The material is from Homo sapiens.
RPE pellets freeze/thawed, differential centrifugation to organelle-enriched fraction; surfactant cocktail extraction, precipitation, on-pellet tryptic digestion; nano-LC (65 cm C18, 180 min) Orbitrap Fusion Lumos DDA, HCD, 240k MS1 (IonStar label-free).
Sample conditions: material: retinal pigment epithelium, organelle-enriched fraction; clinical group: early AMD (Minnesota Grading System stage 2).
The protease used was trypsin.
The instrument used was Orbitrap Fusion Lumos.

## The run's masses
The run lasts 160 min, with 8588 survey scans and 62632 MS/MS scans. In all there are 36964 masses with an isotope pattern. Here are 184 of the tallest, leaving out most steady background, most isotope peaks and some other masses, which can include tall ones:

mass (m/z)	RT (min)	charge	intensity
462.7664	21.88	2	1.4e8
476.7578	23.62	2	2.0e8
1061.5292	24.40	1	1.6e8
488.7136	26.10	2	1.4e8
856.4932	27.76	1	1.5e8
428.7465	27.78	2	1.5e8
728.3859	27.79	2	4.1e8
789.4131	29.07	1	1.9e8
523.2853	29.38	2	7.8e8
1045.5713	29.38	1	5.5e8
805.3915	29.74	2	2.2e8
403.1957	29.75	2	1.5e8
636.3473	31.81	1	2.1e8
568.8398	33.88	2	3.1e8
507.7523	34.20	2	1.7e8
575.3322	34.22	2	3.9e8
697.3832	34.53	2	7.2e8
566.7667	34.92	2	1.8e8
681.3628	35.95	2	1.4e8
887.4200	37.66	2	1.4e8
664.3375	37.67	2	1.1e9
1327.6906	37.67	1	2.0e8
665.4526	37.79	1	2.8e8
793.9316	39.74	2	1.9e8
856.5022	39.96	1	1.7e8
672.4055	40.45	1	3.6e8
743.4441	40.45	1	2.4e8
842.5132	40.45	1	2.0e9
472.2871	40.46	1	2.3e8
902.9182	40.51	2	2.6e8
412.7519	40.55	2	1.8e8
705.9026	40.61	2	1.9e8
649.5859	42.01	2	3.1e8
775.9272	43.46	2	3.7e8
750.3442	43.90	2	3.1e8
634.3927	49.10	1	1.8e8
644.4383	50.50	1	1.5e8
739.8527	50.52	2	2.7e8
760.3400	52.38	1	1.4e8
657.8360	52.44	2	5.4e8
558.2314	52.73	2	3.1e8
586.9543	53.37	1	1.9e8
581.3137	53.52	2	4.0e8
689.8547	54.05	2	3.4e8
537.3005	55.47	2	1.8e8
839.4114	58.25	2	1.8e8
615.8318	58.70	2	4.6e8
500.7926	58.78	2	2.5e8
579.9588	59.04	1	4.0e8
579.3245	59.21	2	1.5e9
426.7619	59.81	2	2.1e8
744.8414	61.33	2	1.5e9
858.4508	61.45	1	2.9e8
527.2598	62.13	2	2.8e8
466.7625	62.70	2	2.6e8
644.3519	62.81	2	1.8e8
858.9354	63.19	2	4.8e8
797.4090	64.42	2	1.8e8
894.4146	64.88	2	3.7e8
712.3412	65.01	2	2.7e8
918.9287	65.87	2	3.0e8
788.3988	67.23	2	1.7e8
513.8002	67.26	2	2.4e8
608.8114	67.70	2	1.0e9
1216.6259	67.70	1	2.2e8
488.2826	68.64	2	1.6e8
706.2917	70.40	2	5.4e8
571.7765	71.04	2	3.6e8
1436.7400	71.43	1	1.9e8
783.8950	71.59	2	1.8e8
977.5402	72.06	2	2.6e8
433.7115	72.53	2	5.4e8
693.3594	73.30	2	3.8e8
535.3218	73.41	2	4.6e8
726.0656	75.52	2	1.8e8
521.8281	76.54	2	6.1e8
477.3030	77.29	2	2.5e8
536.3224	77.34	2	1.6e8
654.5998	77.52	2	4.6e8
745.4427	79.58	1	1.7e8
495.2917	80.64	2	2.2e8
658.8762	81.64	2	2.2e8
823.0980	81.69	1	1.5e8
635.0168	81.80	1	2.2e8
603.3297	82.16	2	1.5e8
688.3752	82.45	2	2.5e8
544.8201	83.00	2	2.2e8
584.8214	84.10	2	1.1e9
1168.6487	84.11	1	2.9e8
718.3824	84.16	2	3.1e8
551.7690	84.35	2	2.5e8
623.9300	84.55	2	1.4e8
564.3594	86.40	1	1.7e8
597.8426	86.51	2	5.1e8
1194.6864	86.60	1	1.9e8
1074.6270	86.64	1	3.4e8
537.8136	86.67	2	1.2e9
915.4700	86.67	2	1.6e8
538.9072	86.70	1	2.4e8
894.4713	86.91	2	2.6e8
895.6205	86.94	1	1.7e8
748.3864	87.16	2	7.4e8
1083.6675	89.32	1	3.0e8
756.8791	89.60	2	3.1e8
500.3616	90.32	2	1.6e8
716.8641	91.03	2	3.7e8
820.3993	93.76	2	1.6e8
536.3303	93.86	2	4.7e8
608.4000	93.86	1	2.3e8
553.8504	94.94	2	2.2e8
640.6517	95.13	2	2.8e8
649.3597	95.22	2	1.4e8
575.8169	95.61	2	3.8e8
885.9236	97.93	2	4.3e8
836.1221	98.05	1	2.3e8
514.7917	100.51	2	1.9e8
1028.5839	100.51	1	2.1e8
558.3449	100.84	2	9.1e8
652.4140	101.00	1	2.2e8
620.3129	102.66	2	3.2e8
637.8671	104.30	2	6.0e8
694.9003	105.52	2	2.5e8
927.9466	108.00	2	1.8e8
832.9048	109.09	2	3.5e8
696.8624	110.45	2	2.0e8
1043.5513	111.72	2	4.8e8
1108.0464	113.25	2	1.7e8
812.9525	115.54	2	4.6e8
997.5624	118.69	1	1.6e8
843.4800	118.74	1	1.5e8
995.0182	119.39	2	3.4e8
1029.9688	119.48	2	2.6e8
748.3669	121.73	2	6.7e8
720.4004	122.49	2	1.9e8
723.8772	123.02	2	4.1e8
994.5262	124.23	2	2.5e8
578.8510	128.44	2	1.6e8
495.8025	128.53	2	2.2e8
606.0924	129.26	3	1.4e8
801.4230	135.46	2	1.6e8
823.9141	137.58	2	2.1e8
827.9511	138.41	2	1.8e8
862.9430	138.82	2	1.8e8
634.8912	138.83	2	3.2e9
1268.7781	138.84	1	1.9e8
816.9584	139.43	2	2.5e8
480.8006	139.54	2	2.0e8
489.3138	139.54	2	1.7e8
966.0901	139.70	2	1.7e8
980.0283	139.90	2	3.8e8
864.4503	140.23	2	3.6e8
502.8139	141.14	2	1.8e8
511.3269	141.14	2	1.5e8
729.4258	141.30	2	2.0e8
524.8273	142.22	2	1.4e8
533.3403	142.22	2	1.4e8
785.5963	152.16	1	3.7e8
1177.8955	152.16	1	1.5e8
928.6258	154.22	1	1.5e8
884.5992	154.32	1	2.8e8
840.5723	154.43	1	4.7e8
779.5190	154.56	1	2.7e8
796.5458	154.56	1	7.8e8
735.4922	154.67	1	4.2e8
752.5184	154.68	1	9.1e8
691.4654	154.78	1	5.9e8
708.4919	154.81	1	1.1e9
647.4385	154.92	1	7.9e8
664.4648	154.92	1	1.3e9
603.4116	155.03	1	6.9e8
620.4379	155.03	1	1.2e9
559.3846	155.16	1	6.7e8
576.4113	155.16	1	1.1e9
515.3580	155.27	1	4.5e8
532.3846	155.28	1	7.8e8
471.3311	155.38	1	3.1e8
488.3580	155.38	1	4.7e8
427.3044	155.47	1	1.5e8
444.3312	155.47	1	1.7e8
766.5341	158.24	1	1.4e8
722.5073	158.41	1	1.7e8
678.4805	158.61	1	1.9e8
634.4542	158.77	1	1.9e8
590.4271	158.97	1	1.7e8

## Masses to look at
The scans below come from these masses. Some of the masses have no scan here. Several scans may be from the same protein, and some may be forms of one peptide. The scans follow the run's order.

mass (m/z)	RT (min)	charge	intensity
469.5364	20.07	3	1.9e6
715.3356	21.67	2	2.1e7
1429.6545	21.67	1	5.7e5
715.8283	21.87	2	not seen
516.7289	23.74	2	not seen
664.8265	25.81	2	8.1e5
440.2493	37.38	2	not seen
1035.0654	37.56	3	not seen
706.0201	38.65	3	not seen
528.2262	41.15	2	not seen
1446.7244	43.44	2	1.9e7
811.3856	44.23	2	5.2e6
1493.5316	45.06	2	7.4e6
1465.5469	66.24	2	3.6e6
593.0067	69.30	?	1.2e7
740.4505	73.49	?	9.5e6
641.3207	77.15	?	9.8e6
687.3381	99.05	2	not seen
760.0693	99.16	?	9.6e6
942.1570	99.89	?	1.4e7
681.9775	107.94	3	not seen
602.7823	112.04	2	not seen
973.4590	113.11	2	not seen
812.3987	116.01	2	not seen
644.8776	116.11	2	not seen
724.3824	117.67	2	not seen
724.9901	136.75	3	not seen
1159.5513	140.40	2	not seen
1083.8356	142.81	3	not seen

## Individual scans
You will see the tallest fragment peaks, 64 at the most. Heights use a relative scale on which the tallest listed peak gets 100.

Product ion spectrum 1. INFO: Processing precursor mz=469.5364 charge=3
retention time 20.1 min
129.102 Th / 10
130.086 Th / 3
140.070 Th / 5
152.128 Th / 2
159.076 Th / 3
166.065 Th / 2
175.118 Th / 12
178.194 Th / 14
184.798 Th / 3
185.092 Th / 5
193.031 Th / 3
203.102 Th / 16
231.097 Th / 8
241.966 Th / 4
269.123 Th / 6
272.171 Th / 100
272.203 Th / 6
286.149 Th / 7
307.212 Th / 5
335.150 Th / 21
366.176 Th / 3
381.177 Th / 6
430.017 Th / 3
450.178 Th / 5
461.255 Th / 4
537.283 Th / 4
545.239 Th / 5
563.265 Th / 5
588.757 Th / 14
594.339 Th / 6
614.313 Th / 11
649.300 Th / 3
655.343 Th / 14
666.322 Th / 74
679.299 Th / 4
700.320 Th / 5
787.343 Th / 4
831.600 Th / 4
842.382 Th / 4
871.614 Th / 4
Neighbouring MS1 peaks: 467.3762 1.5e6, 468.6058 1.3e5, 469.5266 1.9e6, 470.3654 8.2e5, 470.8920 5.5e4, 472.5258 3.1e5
Best match: TESSGSASHIDC(cam)R
Match probability: 0.99
Other candidates: -
Source protein: Complement component C9 (C9, P02748)
Assignments: y2 = 335.150 | a2 = 203.102 | y11++ = 588.757 | y1 = 175.118 | b2 = 231.097 | y5 = 700.320 | y4 = 563.265 | y10++ = 545.239 | y3 = 450.178 | y6 = 787.343 | int. HID = 366.176

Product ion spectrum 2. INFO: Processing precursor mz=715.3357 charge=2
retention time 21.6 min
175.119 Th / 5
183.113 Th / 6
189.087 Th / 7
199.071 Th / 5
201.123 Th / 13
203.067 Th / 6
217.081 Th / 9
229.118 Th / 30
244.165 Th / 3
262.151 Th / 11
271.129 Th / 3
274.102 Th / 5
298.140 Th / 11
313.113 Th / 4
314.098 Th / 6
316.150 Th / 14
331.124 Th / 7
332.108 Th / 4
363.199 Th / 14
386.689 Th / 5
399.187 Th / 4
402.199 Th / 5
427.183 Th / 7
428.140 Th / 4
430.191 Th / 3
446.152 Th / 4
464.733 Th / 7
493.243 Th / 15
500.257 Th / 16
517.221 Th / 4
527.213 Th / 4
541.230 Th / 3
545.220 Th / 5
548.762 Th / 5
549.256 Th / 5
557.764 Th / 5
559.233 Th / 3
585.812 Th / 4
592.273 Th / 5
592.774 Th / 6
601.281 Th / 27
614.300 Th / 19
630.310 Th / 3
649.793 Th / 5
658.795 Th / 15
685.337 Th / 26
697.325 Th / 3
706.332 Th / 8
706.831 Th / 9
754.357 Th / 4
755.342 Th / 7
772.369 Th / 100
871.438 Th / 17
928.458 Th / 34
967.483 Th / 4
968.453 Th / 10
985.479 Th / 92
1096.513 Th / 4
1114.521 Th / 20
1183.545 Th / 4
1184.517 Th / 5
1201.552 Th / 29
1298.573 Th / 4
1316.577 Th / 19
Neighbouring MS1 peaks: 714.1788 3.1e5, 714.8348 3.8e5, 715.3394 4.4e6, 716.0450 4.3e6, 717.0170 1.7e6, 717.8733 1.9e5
Best match: IDSEGGVSANHTSR
Match probability: 0.99
Other candidates: -
Source protein: Peroxisomal multifunctional enzyme type 2 (HSD17B4, P51659)
Assignments: y7 = 772.369 | y10 = 985.479 | y9 = 928.458 | b2 = 229.118 | y12 = 1201.552 | y12++ = 601.281 | y6 = 685.337 | y11 = 1114.521 | y13 = 1316.577 | y5 = 614.300 | y8 = 871.438 | y4 = 500.257 | y13++ = 658.795 | y10++ = 493.243 | y3 = 363.199 | b3 = 316.150 | a2 = 201.123 | y2 = 262.151 | b3-H2O = 298.140 | y10-NH3 = 968.453 | int. SE = 217.081 | precursor-H2O++ isotope = 706.831 | precursor-H2O++ = 706.332 | y7-NH3 = 755.342 | int. TS = 189.087 | y9++ = 464.733 | b4-H2O = 427.183 | int. SEGG = 331.124 | y12-NH3++ = 592.774 | int. DSE-H2O = 314.098 | int. DS = 203.067 | y7++ = 386.689 | y1 = 175.119 | int. SEG = 274.102 | int. SE-H2O = 199.071 | y12-H2O++ = 592.273 | y11++ = 557.764 | y11-NH3++ = 549.256 | y11-H2O++ = 548.762 | y12-NH3 = 1184.517 | y13-H2O++ = 649.793 | y11-H2O = 1096.513 | y7-H2O = 754.357 | y13-H2O = 1298.573 | int. DSE = 332.108 | y12-H2O = 1183.545 | b6 = 559.233 | b6-H2O = 541.230

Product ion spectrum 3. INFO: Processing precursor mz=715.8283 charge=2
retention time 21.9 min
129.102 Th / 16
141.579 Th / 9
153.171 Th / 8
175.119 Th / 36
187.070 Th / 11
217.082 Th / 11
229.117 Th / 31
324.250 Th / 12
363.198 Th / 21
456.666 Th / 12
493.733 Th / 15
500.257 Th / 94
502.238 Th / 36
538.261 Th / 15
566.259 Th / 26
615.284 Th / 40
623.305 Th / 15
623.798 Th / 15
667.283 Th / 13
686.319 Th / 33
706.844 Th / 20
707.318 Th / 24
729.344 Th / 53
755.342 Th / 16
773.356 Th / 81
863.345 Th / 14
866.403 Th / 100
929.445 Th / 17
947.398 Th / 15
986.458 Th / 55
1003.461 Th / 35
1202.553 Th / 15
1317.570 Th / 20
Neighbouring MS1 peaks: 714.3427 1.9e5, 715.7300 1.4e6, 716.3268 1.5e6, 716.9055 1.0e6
Against scan 2, this peptide measures about 0.99 Da heavier. The peaks in common include scan 2's b2, y1, y3 and y4. Moved by the same mass: scan 2's y5 to 615.284, y6 to 686.319, y7 to 773.356, y9 to 929.445, y10 to 986.458.
Best match: IDSEGGVSAN(deam)HTSR
Match probability: 0.99
Other candidates: -
Source protein: Peroxisomal multifunctional enzyme type 2 (HSD17B4, P51659)
Assignments: y4 = 500.257 | y7 = 773.356 | y10 = 986.458 | y5 = 615.284 | y1 = 175.119 | y6 = 686.319 | b2 = 229.117 | precursor-NH3++ = 707.318 | y3 = 363.198 | y13 = 1317.570 | y9 = 929.445 | y7-H2O = 755.342 | y10++ = 493.733 | y12 = 1202.553 | int. EG = 187.070 | int. SE = 217.082

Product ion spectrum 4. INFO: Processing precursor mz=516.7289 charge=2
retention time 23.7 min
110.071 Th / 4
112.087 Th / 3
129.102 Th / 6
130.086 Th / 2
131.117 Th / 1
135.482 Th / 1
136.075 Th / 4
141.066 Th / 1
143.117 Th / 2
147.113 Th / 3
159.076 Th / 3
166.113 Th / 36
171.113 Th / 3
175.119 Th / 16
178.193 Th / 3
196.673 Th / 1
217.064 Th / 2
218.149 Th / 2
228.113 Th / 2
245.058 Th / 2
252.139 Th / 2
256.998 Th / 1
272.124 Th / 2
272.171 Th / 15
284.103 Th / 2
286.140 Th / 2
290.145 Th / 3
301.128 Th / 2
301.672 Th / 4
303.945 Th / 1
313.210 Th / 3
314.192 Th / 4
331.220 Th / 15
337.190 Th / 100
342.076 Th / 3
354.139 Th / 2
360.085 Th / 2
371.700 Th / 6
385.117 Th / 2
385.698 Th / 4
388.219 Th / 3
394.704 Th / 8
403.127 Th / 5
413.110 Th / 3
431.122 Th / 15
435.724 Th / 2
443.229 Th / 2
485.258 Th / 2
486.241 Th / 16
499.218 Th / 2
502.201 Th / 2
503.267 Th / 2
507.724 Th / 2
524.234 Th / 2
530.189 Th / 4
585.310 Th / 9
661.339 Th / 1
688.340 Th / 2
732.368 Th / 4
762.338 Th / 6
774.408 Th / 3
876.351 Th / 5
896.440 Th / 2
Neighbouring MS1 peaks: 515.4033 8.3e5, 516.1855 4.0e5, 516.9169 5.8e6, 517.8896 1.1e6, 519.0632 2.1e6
Best match: C(pyrocam)TDAVGDRR
Match probability: 0.75
Other candidates: something unlisted [0.25]
Source protein: Complement component C9 (C9, P02748), if the peptide is right
Assignments: y6++ = 337.190 | y4-NH3 = 486.241 | y1 = 175.119 | b4 = 431.122 | y2 = 331.220 | y5-NH3 = 585.310 | y7++ = 394.704 | a4 = 403.127 | y5++ = 301.672 | y7-H2O++ = 385.698 | b5 = 530.189 | y2-NH3 = 314.192 | immonium R-NH3 = 112.087 | y2-H2O = 313.210 | b3-H2O = 342.076 | int. AV = 171.113 | b4-H2O = 413.110 | precursor-H2O++ = 507.724 | a2 = 217.064 | y4 = 503.267 | b2 = 245.058 | int. AV-CO = 143.117 | int. VGD = 272.124 | y4-H2O = 485.258 | int. DAV = 286.140 | b3 = 360.085 | y4++ = 252.139

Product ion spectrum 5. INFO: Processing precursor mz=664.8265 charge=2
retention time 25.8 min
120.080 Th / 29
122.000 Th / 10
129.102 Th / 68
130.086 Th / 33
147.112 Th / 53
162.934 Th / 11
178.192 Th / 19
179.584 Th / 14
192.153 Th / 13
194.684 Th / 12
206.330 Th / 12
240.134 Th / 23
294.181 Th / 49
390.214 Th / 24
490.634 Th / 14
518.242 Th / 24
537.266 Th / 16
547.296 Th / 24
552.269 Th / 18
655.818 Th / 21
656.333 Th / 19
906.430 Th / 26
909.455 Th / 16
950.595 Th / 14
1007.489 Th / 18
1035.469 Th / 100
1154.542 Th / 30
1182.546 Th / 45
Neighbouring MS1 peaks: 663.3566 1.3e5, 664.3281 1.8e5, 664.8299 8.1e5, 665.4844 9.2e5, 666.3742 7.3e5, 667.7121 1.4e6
Best match: KRFDTEEEFK
Match probability: 0.99
Other candidates: -
Source protein: Arginine--tRNA ligase, cytoplasmic (RARS1, P54136)
Assignments: b8 = 1035.469 | y1-H2O = 129.102 | y1 = 147.112 | y2 = 294.181 | b9 = 1182.546 | y1-NH3 = 130.086 | a9 = 1154.542 | immonium F = 120.080 | b7 = 906.430 | b4 = 547.296 | b8++ = 518.242 | precursor-H2O++ = 655.818 | y4 = 552.269

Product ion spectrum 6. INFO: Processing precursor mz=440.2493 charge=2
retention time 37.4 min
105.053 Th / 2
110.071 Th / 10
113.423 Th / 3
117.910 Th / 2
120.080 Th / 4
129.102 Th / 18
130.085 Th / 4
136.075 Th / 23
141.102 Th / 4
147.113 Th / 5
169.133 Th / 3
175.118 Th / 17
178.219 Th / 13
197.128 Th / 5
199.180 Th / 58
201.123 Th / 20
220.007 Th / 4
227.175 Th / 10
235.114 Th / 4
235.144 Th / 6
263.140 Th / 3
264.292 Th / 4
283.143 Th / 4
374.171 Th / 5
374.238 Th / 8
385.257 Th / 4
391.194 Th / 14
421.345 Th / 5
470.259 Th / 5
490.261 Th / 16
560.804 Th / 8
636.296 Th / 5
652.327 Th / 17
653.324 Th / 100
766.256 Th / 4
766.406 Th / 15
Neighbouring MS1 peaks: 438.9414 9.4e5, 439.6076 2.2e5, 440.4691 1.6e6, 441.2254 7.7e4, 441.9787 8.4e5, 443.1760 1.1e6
Best match: LIYVSER
Match probability: 0.99
Other candidates: -
Source protein: Hyccin (HYCC1, Q9BYI3)
Assignments: y5 = 653.324 | a2 = 199.180 | immonium Y = 136.075 | y1 = 175.118 | y4 = 490.261 | y6 = 766.406 | y3 = 391.194 | b2 = 227.175 | int. YV-CO = 235.144 | y3-NH3 = 374.171 | y5-NH3 = 636.296 | int. YV = 263.140

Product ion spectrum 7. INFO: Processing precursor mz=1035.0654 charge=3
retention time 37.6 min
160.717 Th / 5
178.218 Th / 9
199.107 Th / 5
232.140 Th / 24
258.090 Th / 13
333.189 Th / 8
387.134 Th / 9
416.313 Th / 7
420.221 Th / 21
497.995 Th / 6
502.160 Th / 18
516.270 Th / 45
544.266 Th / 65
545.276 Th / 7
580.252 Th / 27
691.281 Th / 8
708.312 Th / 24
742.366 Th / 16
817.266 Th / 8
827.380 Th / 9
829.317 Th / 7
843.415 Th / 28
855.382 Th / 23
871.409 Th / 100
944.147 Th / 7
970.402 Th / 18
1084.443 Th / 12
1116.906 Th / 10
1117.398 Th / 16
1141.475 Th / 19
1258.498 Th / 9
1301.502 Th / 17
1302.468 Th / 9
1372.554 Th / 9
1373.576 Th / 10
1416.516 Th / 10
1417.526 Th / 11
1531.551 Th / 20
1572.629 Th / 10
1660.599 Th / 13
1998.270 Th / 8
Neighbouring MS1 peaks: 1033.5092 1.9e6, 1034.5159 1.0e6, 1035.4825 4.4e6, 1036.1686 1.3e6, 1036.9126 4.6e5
Best match: RQC(cam)VPTEPC(cam)EDAEDDC(cam)GNDFQC(cam)STGR
Match probability: 0.99
Other candidates: -
Source protein: Complement component C9 (C9, P02748)
Assignments: b7 = 871.409 | b4 = 544.266 | a4 = 516.270 | a7 = 843.415 | y5 = 580.252 | y6 = 708.312 | y2 = 232.140 | y7 = 855.382 | y4 = 420.221 | y13 = 1531.551 | y10 = 1141.475 | int. PC(cam)ED = 502.160 | y8 = 970.402 | y11 = 1301.502 | y19++ isotope = 1117.398 | b6 = 742.366 | y14 = 1660.599 | int. PC(cam) = 258.090 | y9 = 1084.443 | y12 isotope = 1417.526 | y12 = 1416.516 | b13 = 1572.629 | y19++ = 1116.906 | int. EPC(cam) = 387.134 | b11 = 1372.554 | y6-NH3 = 691.281 | y3 = 333.189 | int. PT = 199.107

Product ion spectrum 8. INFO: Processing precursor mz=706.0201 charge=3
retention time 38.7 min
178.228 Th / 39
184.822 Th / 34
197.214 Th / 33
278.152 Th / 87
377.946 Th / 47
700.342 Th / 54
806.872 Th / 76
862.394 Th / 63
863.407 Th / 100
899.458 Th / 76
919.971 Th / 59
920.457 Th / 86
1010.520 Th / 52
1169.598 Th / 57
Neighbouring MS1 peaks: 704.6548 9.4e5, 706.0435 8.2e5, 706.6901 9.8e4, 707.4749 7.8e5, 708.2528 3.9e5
Best match: KRPYDSDNLQHEELLMK
Match probability: 0.90
Other candidates: -
Source protein: ELMO domain-containing protein 2 (ELMOD2, Q8IZ81)
Assignments: b14++ = 863.407 | y2 = 278.152 | y7 = 899.458 | b13++ = 806.872 | b7 = 862.394 | b15++ = 919.971 | precursor-NH3+++ = 700.342

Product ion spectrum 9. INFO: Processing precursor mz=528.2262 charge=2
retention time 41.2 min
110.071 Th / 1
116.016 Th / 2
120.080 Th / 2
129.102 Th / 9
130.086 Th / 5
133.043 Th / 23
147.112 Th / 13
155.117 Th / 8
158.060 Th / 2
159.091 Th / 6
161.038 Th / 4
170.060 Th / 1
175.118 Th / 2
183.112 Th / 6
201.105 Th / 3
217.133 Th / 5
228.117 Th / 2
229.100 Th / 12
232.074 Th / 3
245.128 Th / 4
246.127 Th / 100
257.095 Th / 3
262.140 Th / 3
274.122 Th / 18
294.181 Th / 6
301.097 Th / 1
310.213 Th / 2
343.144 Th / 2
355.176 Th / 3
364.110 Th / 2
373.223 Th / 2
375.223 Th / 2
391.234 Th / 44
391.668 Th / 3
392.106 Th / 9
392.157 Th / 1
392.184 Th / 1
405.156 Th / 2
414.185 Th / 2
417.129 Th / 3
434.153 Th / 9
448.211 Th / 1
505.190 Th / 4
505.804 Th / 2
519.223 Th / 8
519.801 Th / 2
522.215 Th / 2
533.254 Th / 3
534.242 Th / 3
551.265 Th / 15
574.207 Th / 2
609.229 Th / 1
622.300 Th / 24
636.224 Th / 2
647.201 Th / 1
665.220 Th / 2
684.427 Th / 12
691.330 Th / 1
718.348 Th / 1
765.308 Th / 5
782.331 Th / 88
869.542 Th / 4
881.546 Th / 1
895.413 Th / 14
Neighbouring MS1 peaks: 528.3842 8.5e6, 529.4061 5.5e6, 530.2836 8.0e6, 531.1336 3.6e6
Best match: C(cam)LC(cam)AC(cam)PFK
Match probability: 0.99
Other candidates: -
Source protein: Complement component C9 (C9, P02748)
Assignments: a2 = 246.127 | y6 = 782.331 | y3 = 391.234 | y5 = 622.300 | a1 = 133.043 | b2 = 274.122 | y4 = 551.265 | y7 = 895.413 | y1 = 147.112 | y1-H2O = 129.102 | int. C(cam)AC(cam) = 392.106 | b3 = 434.153 | precursor-H2O++ = 519.223 | y2 = 294.181 | y1-NH3 = 130.086 | y6-NH3 = 765.308 | int. PF-CO = 217.133 | int. PF = 245.128 | b4 = 505.190 | int. C(cam)A = 232.074 | y6++ = 391.668 | y4-H2O = 533.254 | y4-NH3 = 534.242 | y3-H2O = 373.223 | b5 = 665.220 | int. C(cam)PF = 405.156 | immonium F = 120.080 | y7++ = 448.211

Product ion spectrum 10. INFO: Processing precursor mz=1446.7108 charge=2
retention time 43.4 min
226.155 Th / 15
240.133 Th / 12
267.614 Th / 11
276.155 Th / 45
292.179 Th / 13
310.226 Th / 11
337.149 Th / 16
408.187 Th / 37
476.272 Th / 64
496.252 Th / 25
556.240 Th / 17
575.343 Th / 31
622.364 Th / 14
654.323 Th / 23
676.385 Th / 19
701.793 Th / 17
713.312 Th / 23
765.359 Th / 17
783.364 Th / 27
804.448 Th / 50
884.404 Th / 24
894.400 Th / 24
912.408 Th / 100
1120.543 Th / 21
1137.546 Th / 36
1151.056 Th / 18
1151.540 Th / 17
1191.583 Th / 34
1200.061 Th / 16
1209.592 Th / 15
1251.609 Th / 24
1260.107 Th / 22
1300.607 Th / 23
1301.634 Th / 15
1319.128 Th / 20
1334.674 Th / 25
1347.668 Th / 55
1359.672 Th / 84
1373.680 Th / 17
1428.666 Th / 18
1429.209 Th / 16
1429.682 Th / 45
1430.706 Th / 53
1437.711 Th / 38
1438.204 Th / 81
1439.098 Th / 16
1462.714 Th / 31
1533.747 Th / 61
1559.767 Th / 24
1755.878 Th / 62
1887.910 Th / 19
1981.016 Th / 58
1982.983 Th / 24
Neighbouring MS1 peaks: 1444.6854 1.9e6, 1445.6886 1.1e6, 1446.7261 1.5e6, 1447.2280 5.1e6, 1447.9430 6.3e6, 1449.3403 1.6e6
Best match: AQGPAASAEEPKPVEAPAANSDQTVTVKE
Match probability: 0.99
Other candidates: -
Source protein: Brain acid soluble protein 1 (BASP1, P80723)
Assignments: b10 = 912.408 | y13 = 1359.672 | precursor-NH3++ = 1438.204 | y4 = 476.272 | y17 = 1755.878 | b16 = 1533.747 | y19 = 1981.016 | y14 = 1430.706 | y7 = 804.448 | y2 = 276.155 | precursor-H2O++ = 1437.711 | b5-NH3 = 408.187 | b12 = 1137.546 | y11 = 1191.583 | b15 = 1462.714 | y5 = 575.343 | b9 = 783.364 | b6 = 496.252 | b10-H2O = 894.400 | a10 = 884.404 | y15 = 1559.767 | b8 = 654.323 | b27-NH3++ = 1300.607 | y10 = 1120.543 | y6 = 676.385 | b9-H2O = 765.359 | int. PAANSD = 556.240 | b4-NH3 = 337.149 | b25-H2O++ = 1200.061 | int. PK = 226.155 | int. PAA = 240.133

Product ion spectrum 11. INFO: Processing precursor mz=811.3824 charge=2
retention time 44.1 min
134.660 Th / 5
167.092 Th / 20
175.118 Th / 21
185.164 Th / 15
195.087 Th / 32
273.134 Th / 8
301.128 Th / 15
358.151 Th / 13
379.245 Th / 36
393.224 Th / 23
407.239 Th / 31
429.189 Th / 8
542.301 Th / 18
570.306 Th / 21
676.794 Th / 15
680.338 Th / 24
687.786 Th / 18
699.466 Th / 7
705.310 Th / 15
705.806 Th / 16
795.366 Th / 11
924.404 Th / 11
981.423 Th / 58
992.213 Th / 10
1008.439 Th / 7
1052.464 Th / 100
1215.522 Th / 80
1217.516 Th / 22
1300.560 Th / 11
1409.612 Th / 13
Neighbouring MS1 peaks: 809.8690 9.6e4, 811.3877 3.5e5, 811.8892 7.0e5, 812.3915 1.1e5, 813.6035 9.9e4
Best match: VIGHYAGEDATDAFR
Match probability: 0.99
Other candidates: -
Source protein: Acyl-CoA 6-desaturase (FADS2, O95864)
Assignments: y10 = 1052.464 | y11 = 1215.522 | y9 = 981.423 | a4 = 379.245 | int. GH = 195.087 | b4 = 407.239 | y6 = 680.338 | y3 = 393.224 | y1 = 175.118 | b5 = 570.306 | int. GH-CO = 167.092 | y13++ isotope = 705.806 | int. HY = 301.128 | y12++ = 676.794 | a2 = 185.164 | y13++ = 705.310 | int. GHY = 358.151 | y13 = 1409.612 | y8 = 924.404 | y7 = 795.366 | b13 = 1300.560 | int. GHYA = 429.189 | int. HY-CO = 273.134

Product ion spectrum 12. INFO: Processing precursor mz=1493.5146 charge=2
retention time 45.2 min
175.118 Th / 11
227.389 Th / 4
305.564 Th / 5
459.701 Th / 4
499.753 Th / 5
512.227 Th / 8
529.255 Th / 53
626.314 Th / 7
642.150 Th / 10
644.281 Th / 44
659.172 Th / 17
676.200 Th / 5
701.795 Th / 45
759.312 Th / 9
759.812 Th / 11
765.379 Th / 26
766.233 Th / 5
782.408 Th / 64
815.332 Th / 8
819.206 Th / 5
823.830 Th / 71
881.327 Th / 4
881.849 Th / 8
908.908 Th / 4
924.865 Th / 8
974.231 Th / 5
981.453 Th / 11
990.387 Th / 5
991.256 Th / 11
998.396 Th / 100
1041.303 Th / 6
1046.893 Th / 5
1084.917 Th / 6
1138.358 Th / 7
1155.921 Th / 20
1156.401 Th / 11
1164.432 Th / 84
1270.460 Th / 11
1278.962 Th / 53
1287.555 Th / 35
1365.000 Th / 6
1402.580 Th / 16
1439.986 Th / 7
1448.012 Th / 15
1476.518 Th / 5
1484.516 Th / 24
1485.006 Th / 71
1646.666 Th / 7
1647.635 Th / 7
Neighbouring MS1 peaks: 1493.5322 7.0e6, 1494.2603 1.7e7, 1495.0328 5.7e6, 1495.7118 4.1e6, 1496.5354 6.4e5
Best match: C(cam)N(-nh3)GDNDC(cam)GDFSDEDDC(cam)ESEPRPPC(cam)R
Match probability: 0.60
Other candidates: C(cam)NGDN(-nh3)DC(cam)GDFSDEDDC(cam)ESEPRPPC(cam)R [0.10]; something unlisted [0.30]
These differ only in where the modification sits.
Source protein: Complement component C9 (C9, P02748), if the peptide is right
Assignments, taking the likeliest candidate: y16++ = 998.396 | y19++ = 1164.432 | precursor-NH3++ = 1485.006 | y13++ = 823.830 | y6 = 782.408 | y21++ = 1278.962 | y4 = 529.255 | y10 = 1287.555 | y6-NH3 = 765.379 | precursor-H2O++ = 1484.516 | y19-NH3++ = 1155.921 | b6 = 659.172 | y11 = 1402.580 | y21-NH3++ = 1270.460 | y1 = 175.118 | b9 = 991.256 | y12++ isotope = 759.812 | y8-NH3 = 981.453 | b6-NH3 = 642.150 | y12++ = 759.312 | y13-NH3++ = 815.332 | y15++ = 924.865 | y4-NH3 = 512.227 | y13 = 1646.666 | y23++ = 1365.000 | b9-NH3 = 974.231 | y17-H2O++ = 1046.893 | b7 = 819.206 | y14++ = 881.327

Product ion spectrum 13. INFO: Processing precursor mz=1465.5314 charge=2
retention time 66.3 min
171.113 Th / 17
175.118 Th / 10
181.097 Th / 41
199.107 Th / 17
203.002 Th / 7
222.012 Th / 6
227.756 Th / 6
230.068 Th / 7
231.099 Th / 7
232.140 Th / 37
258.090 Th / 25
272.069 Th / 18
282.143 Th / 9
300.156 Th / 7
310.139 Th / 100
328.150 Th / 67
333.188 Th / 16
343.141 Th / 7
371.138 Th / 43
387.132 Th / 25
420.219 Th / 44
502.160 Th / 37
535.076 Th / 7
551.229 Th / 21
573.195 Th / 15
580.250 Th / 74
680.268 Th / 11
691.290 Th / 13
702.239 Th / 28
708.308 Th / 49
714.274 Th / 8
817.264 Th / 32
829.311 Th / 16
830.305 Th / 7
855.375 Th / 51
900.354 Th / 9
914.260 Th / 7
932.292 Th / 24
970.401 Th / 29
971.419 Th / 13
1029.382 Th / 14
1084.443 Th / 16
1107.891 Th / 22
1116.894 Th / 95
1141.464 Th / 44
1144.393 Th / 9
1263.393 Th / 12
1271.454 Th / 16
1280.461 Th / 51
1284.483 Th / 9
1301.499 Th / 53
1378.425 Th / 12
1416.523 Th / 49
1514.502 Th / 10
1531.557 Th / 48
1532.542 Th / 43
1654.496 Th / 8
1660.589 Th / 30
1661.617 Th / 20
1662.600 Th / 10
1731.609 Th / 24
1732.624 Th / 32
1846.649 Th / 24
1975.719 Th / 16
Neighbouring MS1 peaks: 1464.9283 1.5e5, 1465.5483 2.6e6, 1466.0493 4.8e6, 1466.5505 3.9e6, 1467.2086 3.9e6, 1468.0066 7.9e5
Against scan 7, the neutral mass is about 173.13 Da lighter. The peaks in common include scan 7's y8, y9, y10, y11, y12, y13, y14 and y19++. Shifted by that mass: scan 7's b4 to 371.138 (b3 here).
Best match: (pyro)-QC(cam)VPTEPC(cam)EDAEDDC(cam)GNDFQC(cam)STGR
Match probability: 0.99
Other candidates: -
Source protein: Complement component C9 (C9, P02748)
Assignments: int. PTE-H2O = 310.139 | y19++ = 1116.894 | y5 = 580.250 | int. PTE = 328.150 | y11 = 1301.499 | y7 = 855.375 | y22++ = 1280.461 | y6 = 708.308 | y12 = 1416.523 | y13 = 1531.557 | y4 = 420.219 | y10 = 1141.464 | b3 = 371.138 | int. PT-H2O = 181.097 | int. PC(cam)ED = 502.160 | y2 = 232.140 | y15 isotope = 1732.624 | y14 = 1660.589 | y8 = 970.401 | int. PC(cam)EDAE = 702.239 | int. PC(cam) = 258.090 | int. EPC(cam) = 387.132 | y15 = 1731.609 | y19-H2O++ = 1107.891 | b5-H2O = 551.229 | b2 = 272.069 | int. PT-CO = 171.113 | int. PT = 199.107 | y17 = 1975.719 | y22-H2O++ = 1271.454 | y9 = 1084.443 | y3 = 333.188 | int. PC(cam)EDA = 573.195 | b6-H2O = 680.268 | y1 = 175.118 | y11-NH3 = 1284.483 | int. PTEPC(cam)E = 714.274 | int. TE = 231.099 | a3 = 343.141

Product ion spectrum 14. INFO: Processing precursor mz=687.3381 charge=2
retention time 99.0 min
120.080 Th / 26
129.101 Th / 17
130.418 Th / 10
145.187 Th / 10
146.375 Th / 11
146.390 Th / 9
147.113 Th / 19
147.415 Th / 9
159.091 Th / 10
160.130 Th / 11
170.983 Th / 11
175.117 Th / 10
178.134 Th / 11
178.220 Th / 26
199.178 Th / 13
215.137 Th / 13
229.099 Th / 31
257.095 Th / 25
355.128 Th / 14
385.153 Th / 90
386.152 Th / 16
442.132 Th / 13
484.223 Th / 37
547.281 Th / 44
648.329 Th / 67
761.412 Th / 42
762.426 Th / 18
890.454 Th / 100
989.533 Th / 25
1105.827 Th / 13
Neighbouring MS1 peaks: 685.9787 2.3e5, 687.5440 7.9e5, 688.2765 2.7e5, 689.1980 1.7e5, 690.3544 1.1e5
Best match: C(pyrocam)IQVEITPTSSR
Match probability: 0.75
Other candidates: something unlisted [0.25]
Source protein: Hyccin (HYCC1, Q9BYI3), if the peptide is right
Assignments: y8 = 890.454 | b3 = 385.153 | y6 = 648.329 | y5 = 547.281 | y7 = 761.412 | b4 = 484.223 | a2 = 229.099 | y9 = 989.533 | b2 = 257.095 | int. IT = 215.137 | y1 = 175.117

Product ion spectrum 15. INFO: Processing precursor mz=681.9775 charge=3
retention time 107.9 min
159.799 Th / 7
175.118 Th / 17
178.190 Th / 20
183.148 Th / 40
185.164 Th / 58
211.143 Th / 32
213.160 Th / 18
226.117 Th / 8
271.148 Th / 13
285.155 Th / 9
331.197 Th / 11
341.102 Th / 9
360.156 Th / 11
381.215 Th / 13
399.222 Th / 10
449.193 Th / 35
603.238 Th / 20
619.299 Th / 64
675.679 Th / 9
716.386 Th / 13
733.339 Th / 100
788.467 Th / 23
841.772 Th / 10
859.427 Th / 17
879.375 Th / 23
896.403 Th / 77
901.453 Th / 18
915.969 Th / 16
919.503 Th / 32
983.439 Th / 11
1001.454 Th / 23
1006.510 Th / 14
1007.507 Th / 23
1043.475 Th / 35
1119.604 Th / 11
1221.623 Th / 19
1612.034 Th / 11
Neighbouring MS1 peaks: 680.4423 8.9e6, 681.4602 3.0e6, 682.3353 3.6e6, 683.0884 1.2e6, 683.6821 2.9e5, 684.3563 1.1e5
Best match: PLSTPFDNEFYNGLC(cam)NR
Match probability: 0.99
Other candidates: -
Source protein: Complement component C9 (C9, P02748)
Assignments: y6 = 733.339 | y7 = 896.403 | y5 = 619.299 | a2 = 183.148 | y3 = 449.193 | y8 = 1043.475 | b2 = 211.143 | y7-NH3 = 879.375 | b9 = 1001.454 | int. PFDNE = 603.238 | y1 = 175.118 | b4-H2O = 381.215 | y2-H2O = 271.148 | b9-H2O = 983.439 | int. PFD = 360.156 | b4 = 399.222 | int. NGL = 285.155

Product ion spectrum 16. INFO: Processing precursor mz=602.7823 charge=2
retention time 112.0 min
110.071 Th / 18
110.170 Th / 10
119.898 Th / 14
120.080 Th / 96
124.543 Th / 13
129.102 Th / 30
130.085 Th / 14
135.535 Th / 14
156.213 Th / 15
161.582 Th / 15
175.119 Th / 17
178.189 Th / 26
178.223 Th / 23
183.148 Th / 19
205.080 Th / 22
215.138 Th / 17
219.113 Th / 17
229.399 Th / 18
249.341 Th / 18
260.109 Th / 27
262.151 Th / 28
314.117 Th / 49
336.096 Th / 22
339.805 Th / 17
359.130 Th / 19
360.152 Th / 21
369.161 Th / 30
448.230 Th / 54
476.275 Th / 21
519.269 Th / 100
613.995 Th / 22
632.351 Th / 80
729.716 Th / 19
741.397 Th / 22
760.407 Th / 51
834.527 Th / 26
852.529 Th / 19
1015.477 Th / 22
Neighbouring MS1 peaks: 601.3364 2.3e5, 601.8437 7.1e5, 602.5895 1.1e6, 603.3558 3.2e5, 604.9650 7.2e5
Best match: (pyro)-QMAMQIAWSR
Match probability: 0.99
Other candidates: -
Source protein: Plasminogen receptor (KT) (PLGRKT, Q9HBL7)
Assignments: y4 = 519.269 | y5 = 632.351 | y3 = 448.230 | y6 = 760.407 | b3 = 314.117 | y2 = 262.151 | y1 = 175.119

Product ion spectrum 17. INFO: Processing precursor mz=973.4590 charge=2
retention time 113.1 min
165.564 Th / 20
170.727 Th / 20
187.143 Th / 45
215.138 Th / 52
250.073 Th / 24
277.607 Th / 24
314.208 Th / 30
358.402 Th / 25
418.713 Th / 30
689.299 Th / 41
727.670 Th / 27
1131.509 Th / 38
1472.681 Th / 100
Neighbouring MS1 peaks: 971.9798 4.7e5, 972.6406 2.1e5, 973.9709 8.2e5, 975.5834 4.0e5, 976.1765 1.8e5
Best match: TIVC(cam)PMIDVIDHDDFR
Match probability: 0.90
Other candidates: -
Source protein: Polypeptide N-acetylgalactosaminyltransferase 10 (GALNT10, Q86SR1)
Assignments: y12 = 1472.681 | b2 = 215.138 | a2 = 187.143 | y5 = 689.299 | y9 = 1131.509 | b3 = 314.208

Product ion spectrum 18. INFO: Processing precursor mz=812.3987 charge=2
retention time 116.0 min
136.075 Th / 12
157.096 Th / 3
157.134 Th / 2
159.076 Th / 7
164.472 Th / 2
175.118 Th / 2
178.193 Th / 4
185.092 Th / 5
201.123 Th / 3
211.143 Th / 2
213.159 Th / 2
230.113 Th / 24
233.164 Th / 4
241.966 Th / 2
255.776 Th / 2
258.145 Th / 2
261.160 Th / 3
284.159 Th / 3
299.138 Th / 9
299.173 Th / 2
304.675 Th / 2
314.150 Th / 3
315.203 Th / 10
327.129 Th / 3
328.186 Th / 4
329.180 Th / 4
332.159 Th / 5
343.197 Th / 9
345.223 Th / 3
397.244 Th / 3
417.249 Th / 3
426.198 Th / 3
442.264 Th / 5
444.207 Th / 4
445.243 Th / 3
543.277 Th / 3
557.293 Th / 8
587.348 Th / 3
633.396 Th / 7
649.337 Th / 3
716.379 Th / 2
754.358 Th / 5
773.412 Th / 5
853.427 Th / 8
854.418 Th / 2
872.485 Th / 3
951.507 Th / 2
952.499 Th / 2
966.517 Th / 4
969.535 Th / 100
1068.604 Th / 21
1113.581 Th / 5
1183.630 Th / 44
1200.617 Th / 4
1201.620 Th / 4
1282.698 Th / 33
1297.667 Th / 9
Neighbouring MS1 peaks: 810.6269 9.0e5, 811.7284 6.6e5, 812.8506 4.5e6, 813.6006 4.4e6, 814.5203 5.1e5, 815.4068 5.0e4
Best match: YYPSFIVSDLYEK
Match probability: 0.99
Other candidates: -
Source protein: Sorting nexin-25 (SNX25, Q9H3E2)
Assignments: immonium Y = 136.075 | a2 = 299.138 | y11 = 1297.667 | y9++ = 557.293 | y7 = 853.427 | y9 = 1113.581 | y6 = 754.358 | y10 isotope = 1201.620 | y10 = 1200.617 | y8 = 966.517 | y11++ = 649.337 | b2 = 327.129 | y2-H2O = 258.145
Another precursor seems to contribute: TGAIVDVPVGEELLGR/2 at m/z 812.95, with b2 = 159.076 | y1 = 175.118 | b3 = 230.113 | b4 = 343.197 | y3 = 345.223 | b5 = 442.264 | y5 = 587.348 | y7 = 773.412 | y8 = 872.485 | y9 = 969.535 | y10 = 1068.604 | y11 = 1183.630 | y12 = 1282.698

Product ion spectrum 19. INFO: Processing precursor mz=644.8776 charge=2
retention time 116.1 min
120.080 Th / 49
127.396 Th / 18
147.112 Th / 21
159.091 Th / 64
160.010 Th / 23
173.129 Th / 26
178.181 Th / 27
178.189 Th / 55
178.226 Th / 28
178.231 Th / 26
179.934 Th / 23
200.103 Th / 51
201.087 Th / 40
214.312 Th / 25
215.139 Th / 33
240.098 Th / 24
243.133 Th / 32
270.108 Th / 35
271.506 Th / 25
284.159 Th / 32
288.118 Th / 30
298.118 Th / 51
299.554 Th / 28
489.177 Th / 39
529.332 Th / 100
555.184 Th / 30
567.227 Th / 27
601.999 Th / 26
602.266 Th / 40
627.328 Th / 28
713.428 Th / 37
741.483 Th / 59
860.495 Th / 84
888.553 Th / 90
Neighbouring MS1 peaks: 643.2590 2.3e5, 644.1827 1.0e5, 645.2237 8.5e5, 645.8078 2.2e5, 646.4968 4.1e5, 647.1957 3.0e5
Best match: EASLFIVPSVVK
Match probability: 0.99
Other candidates: -
Source protein: Krev interaction trapped protein 1 (KRIT1, O00522)
Assignments: y5 = 529.332 | y8 = 888.553 | y7 = 741.483 | immonium F = 120.080 | b2 = 201.087 | b3-H2O = 270.108 | int. VPS = 284.159 | b3 = 288.118 | y1 = 147.112

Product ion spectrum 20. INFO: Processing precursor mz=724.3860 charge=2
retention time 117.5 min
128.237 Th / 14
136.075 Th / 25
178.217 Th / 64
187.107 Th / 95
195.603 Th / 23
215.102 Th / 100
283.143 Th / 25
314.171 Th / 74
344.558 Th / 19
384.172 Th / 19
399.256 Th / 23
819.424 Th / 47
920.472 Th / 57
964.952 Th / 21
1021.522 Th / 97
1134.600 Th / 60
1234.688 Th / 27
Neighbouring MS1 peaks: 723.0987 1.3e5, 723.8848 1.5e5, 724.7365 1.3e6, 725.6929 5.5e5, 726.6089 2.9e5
Best match: DVVLTTTFVD(-h2o)DIK
Match probability: 0.15
Other candidates: DVVLTTTFVDD(-h2o)IK [0.15]; DVVLTTT(-h2o)FVDDIK [0.05]; something unlisted [0.65]
These differ only in where the modification sits.
Source protein: Complement component C9 (C9, P02748), if the peptide is right
Assignments, taking the likeliest candidate: b2 = 215.102 | y9 = 1021.522 | a2 = 187.107 | b3 = 314.171 | y10 = 1134.600 | y8 = 920.472 | y7 = 819.424

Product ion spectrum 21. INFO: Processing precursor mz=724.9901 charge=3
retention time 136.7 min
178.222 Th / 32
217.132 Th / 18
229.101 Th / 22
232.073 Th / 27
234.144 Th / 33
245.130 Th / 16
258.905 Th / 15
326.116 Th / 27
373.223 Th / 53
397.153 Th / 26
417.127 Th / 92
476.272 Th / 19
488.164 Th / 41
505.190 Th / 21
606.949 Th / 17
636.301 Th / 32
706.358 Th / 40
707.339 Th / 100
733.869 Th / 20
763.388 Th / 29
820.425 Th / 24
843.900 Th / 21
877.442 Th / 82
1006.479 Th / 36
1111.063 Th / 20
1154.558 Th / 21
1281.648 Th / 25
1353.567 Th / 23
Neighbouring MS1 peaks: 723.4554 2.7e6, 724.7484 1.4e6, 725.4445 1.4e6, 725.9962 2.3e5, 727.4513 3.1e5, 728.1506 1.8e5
Best match: C(pyrocam)LC(cam)AC(cam)PFKFEGIAC(cam)EISK
Match probability: 0.75
Other candidates: something unlisted [0.25]
Source protein: Complement component C9 (C9, P02748), if the peptide is right
Assignments: y6 = 707.339 | b3 = 417.127 | y8 = 877.442 | int. PFK = 373.223 | b4 = 488.164 | y12-NH3++ = 706.358 | y9 = 1006.479 | y2 = 234.144 | y5 = 636.301 | y13++ = 763.388 | int. C(cam)A = 232.073 | y11 = 1281.648 | y7 = 820.425 | a2 = 229.101 | int. LC(cam)AC(cam) = 505.190 | y4 = 476.272 | int. PF-CO = 217.132 | int. PF = 245.130

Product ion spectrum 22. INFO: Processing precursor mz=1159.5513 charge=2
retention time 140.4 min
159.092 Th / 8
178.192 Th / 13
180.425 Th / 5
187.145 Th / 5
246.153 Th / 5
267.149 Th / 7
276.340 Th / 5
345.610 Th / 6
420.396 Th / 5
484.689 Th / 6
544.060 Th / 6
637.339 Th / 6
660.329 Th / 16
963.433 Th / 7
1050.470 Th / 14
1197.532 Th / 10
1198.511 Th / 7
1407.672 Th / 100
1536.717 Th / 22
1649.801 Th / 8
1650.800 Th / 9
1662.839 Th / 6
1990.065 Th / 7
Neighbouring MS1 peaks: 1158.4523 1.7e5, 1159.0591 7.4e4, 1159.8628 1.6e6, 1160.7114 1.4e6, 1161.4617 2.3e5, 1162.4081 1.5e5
Best match: FFSWTLEPIFSSSEPTSEAR
Match probability: 0.90
Other candidates: -
Source protein: Ubiquitin-associated domain-containing protein 2 (UBAC2, Q8NBM4)
Assignments: y13 = 1407.672 | y14 = 1536.717 | y6 = 660.329 | y10 = 1050.470 | y11 = 1197.532 | y15 isotope = 1650.800 | immonium W = 159.092 | y15 = 1649.801 | y9 = 963.433 | a2 = 267.149 | y2 = 246.153

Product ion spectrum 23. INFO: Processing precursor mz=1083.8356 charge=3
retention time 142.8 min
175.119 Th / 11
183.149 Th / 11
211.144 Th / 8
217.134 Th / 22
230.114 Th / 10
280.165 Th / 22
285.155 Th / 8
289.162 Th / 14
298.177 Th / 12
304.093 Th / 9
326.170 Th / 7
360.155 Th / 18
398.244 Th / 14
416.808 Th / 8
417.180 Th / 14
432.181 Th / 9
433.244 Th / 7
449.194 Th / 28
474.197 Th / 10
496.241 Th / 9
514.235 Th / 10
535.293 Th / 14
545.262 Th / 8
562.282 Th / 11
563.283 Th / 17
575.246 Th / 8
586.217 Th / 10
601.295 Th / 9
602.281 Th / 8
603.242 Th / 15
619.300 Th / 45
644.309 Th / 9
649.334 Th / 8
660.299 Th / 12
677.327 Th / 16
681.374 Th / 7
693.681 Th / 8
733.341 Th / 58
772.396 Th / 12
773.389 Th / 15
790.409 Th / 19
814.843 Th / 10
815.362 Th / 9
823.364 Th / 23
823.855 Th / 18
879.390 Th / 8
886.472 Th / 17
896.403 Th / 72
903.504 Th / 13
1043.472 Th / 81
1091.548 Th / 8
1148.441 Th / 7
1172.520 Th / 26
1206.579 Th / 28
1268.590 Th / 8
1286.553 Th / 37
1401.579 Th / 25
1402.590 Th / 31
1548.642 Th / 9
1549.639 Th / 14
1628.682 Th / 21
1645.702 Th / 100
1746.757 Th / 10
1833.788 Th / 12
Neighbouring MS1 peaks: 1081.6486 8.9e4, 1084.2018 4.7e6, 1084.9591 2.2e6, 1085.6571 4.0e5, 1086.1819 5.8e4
Relative to scan 15, the neutral mass is about 1205.57 Da heavier. Shared peaks include that scan's y1, y3, y5, y6, y7 and y8.
Best match: TAGYGINILGMDPLSTPFDNEFYNGLC(cam)NR
Match probability: 0.99
Other candidates: -
Source protein: Complement component C9 (C9, P02748)
Assignments: y13 = 1645.702 | y8 = 1043.472 | y7 = 896.403 | y6 = 733.341 | y5 = 619.300 | y10 = 1286.553 | y11 isotope = 1402.590 | y3 = 449.194 | b12 = 1206.579 | y9 = 1172.520 | y11 = 1401.579 | y13++ = 823.364 | int. PLS-H2O = 280.165 | y13-NH3 = 1628.682 | b8 = 790.409 | int. PFD = 360.155 | b6 = 563.283 | b9-NH3 = 886.472 | b7 = 677.327 | int. PFDNE = 603.242 | b8-NH3 = 773.389 | y12 isotope = 1549.639 | y2 = 289.162 | int. LGMD = 417.180 | b9 = 903.504 | int. PLS = 298.177 | b8-H2O = 772.396 | y15 = 1833.788 | b7-NH3 = 660.299 | int. PL-CO = 183.149 | y4 = 562.282 | y1 = 175.119 | y14 = 1746.757 | int. PFDN = 474.197 | b3 = 230.114 | y13-NH3++ = 814.843 | b5-H2O = 432.181 | y12 = 1548.642 | b11 = 1091.548 | a7 = 649.334 | int. PL = 211.144 | y7-NH3 = 879.390 | y5-NH3 = 602.281 | int. GIN = 285.155 | int. DPL = 326.170

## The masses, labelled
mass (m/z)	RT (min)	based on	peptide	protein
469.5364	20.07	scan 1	TESSGSASHIDC(cam)R	C9
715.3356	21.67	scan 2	IDSEGGVSANHTSR	HSD17B4
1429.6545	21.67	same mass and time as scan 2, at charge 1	IDSEGGVSANHTSR	HSD17B4
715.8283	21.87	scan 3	IDSEGGVSAN(deam)HTSR	HSD17B4
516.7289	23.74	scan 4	C(pyrocam)TDAVGDRR (uncertain)	C9, if the peptide is right
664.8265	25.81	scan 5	KRFDTEEEFK	RARS1
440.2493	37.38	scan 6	LIYVSER	HYCC1
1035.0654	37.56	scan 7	RQC(cam)VPTEPC(cam)EDAEDDC(cam)GNDFQC(cam)STGR	C9
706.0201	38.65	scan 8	KRPYDSDNLQHEELLMK	ELMOD2
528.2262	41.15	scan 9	C(cam)LC(cam)AC(cam)PFK	C9
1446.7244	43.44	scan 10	AQGPAASAEEPKPVEAPAANSDQTVTVKE	BASP1
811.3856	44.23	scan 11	VIGHYAGEDATDAFR	FADS2
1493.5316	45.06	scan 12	C(cam)N(-nh3)GDNDC(cam)GDFSDEDDC(cam)ESEPRPPC(cam)R (uncertain)	C9, if the peptide is right
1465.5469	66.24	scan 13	(pyro)-QC(cam)VPTEPC(cam)EDAEDDC(cam)GNDFQC(cam)STGR	C9
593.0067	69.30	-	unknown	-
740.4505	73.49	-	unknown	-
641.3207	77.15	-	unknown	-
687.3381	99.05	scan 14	C(pyrocam)IQVEITPTSSR (uncertain)	HYCC1, if the peptide is right
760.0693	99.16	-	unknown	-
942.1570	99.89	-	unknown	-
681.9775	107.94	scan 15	PLSTPFDNEFYNGLC(cam)NR	C9
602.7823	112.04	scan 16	(pyro)-QMAMQIAWSR	PLGRKT
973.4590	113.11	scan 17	TIVC(cam)PMIDVIDHDDFR	GALNT10
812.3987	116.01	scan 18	YYPSFIVSDLYEK	SNX25
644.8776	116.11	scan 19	EASLFIVPSVVK	KRIT1
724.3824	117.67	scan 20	DVVLTTTFVD(-h2o)DIK (only a guess)	C9, if the peptide is right
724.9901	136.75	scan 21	C(pyrocam)LC(cam)AC(cam)PFKFEGIAC(cam)EISK (uncertain)	C9, if the peptide is right
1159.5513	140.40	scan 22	FFSWTLEPIFSSSEPTSEAR	UBAC2
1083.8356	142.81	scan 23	TAGYGINILGMDPLSTPFDNEFYNGLC(cam)NR	C9

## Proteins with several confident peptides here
- Scans 1, 7, 9, 13, 15 and 23: 6 peptides of Complement component C9 (C9, P02748). These scans cover residues 32-44, 86-111, 155-183 and 526-533 of its 559 residues. Scans 4, 12, 20 and 21 may belong here too.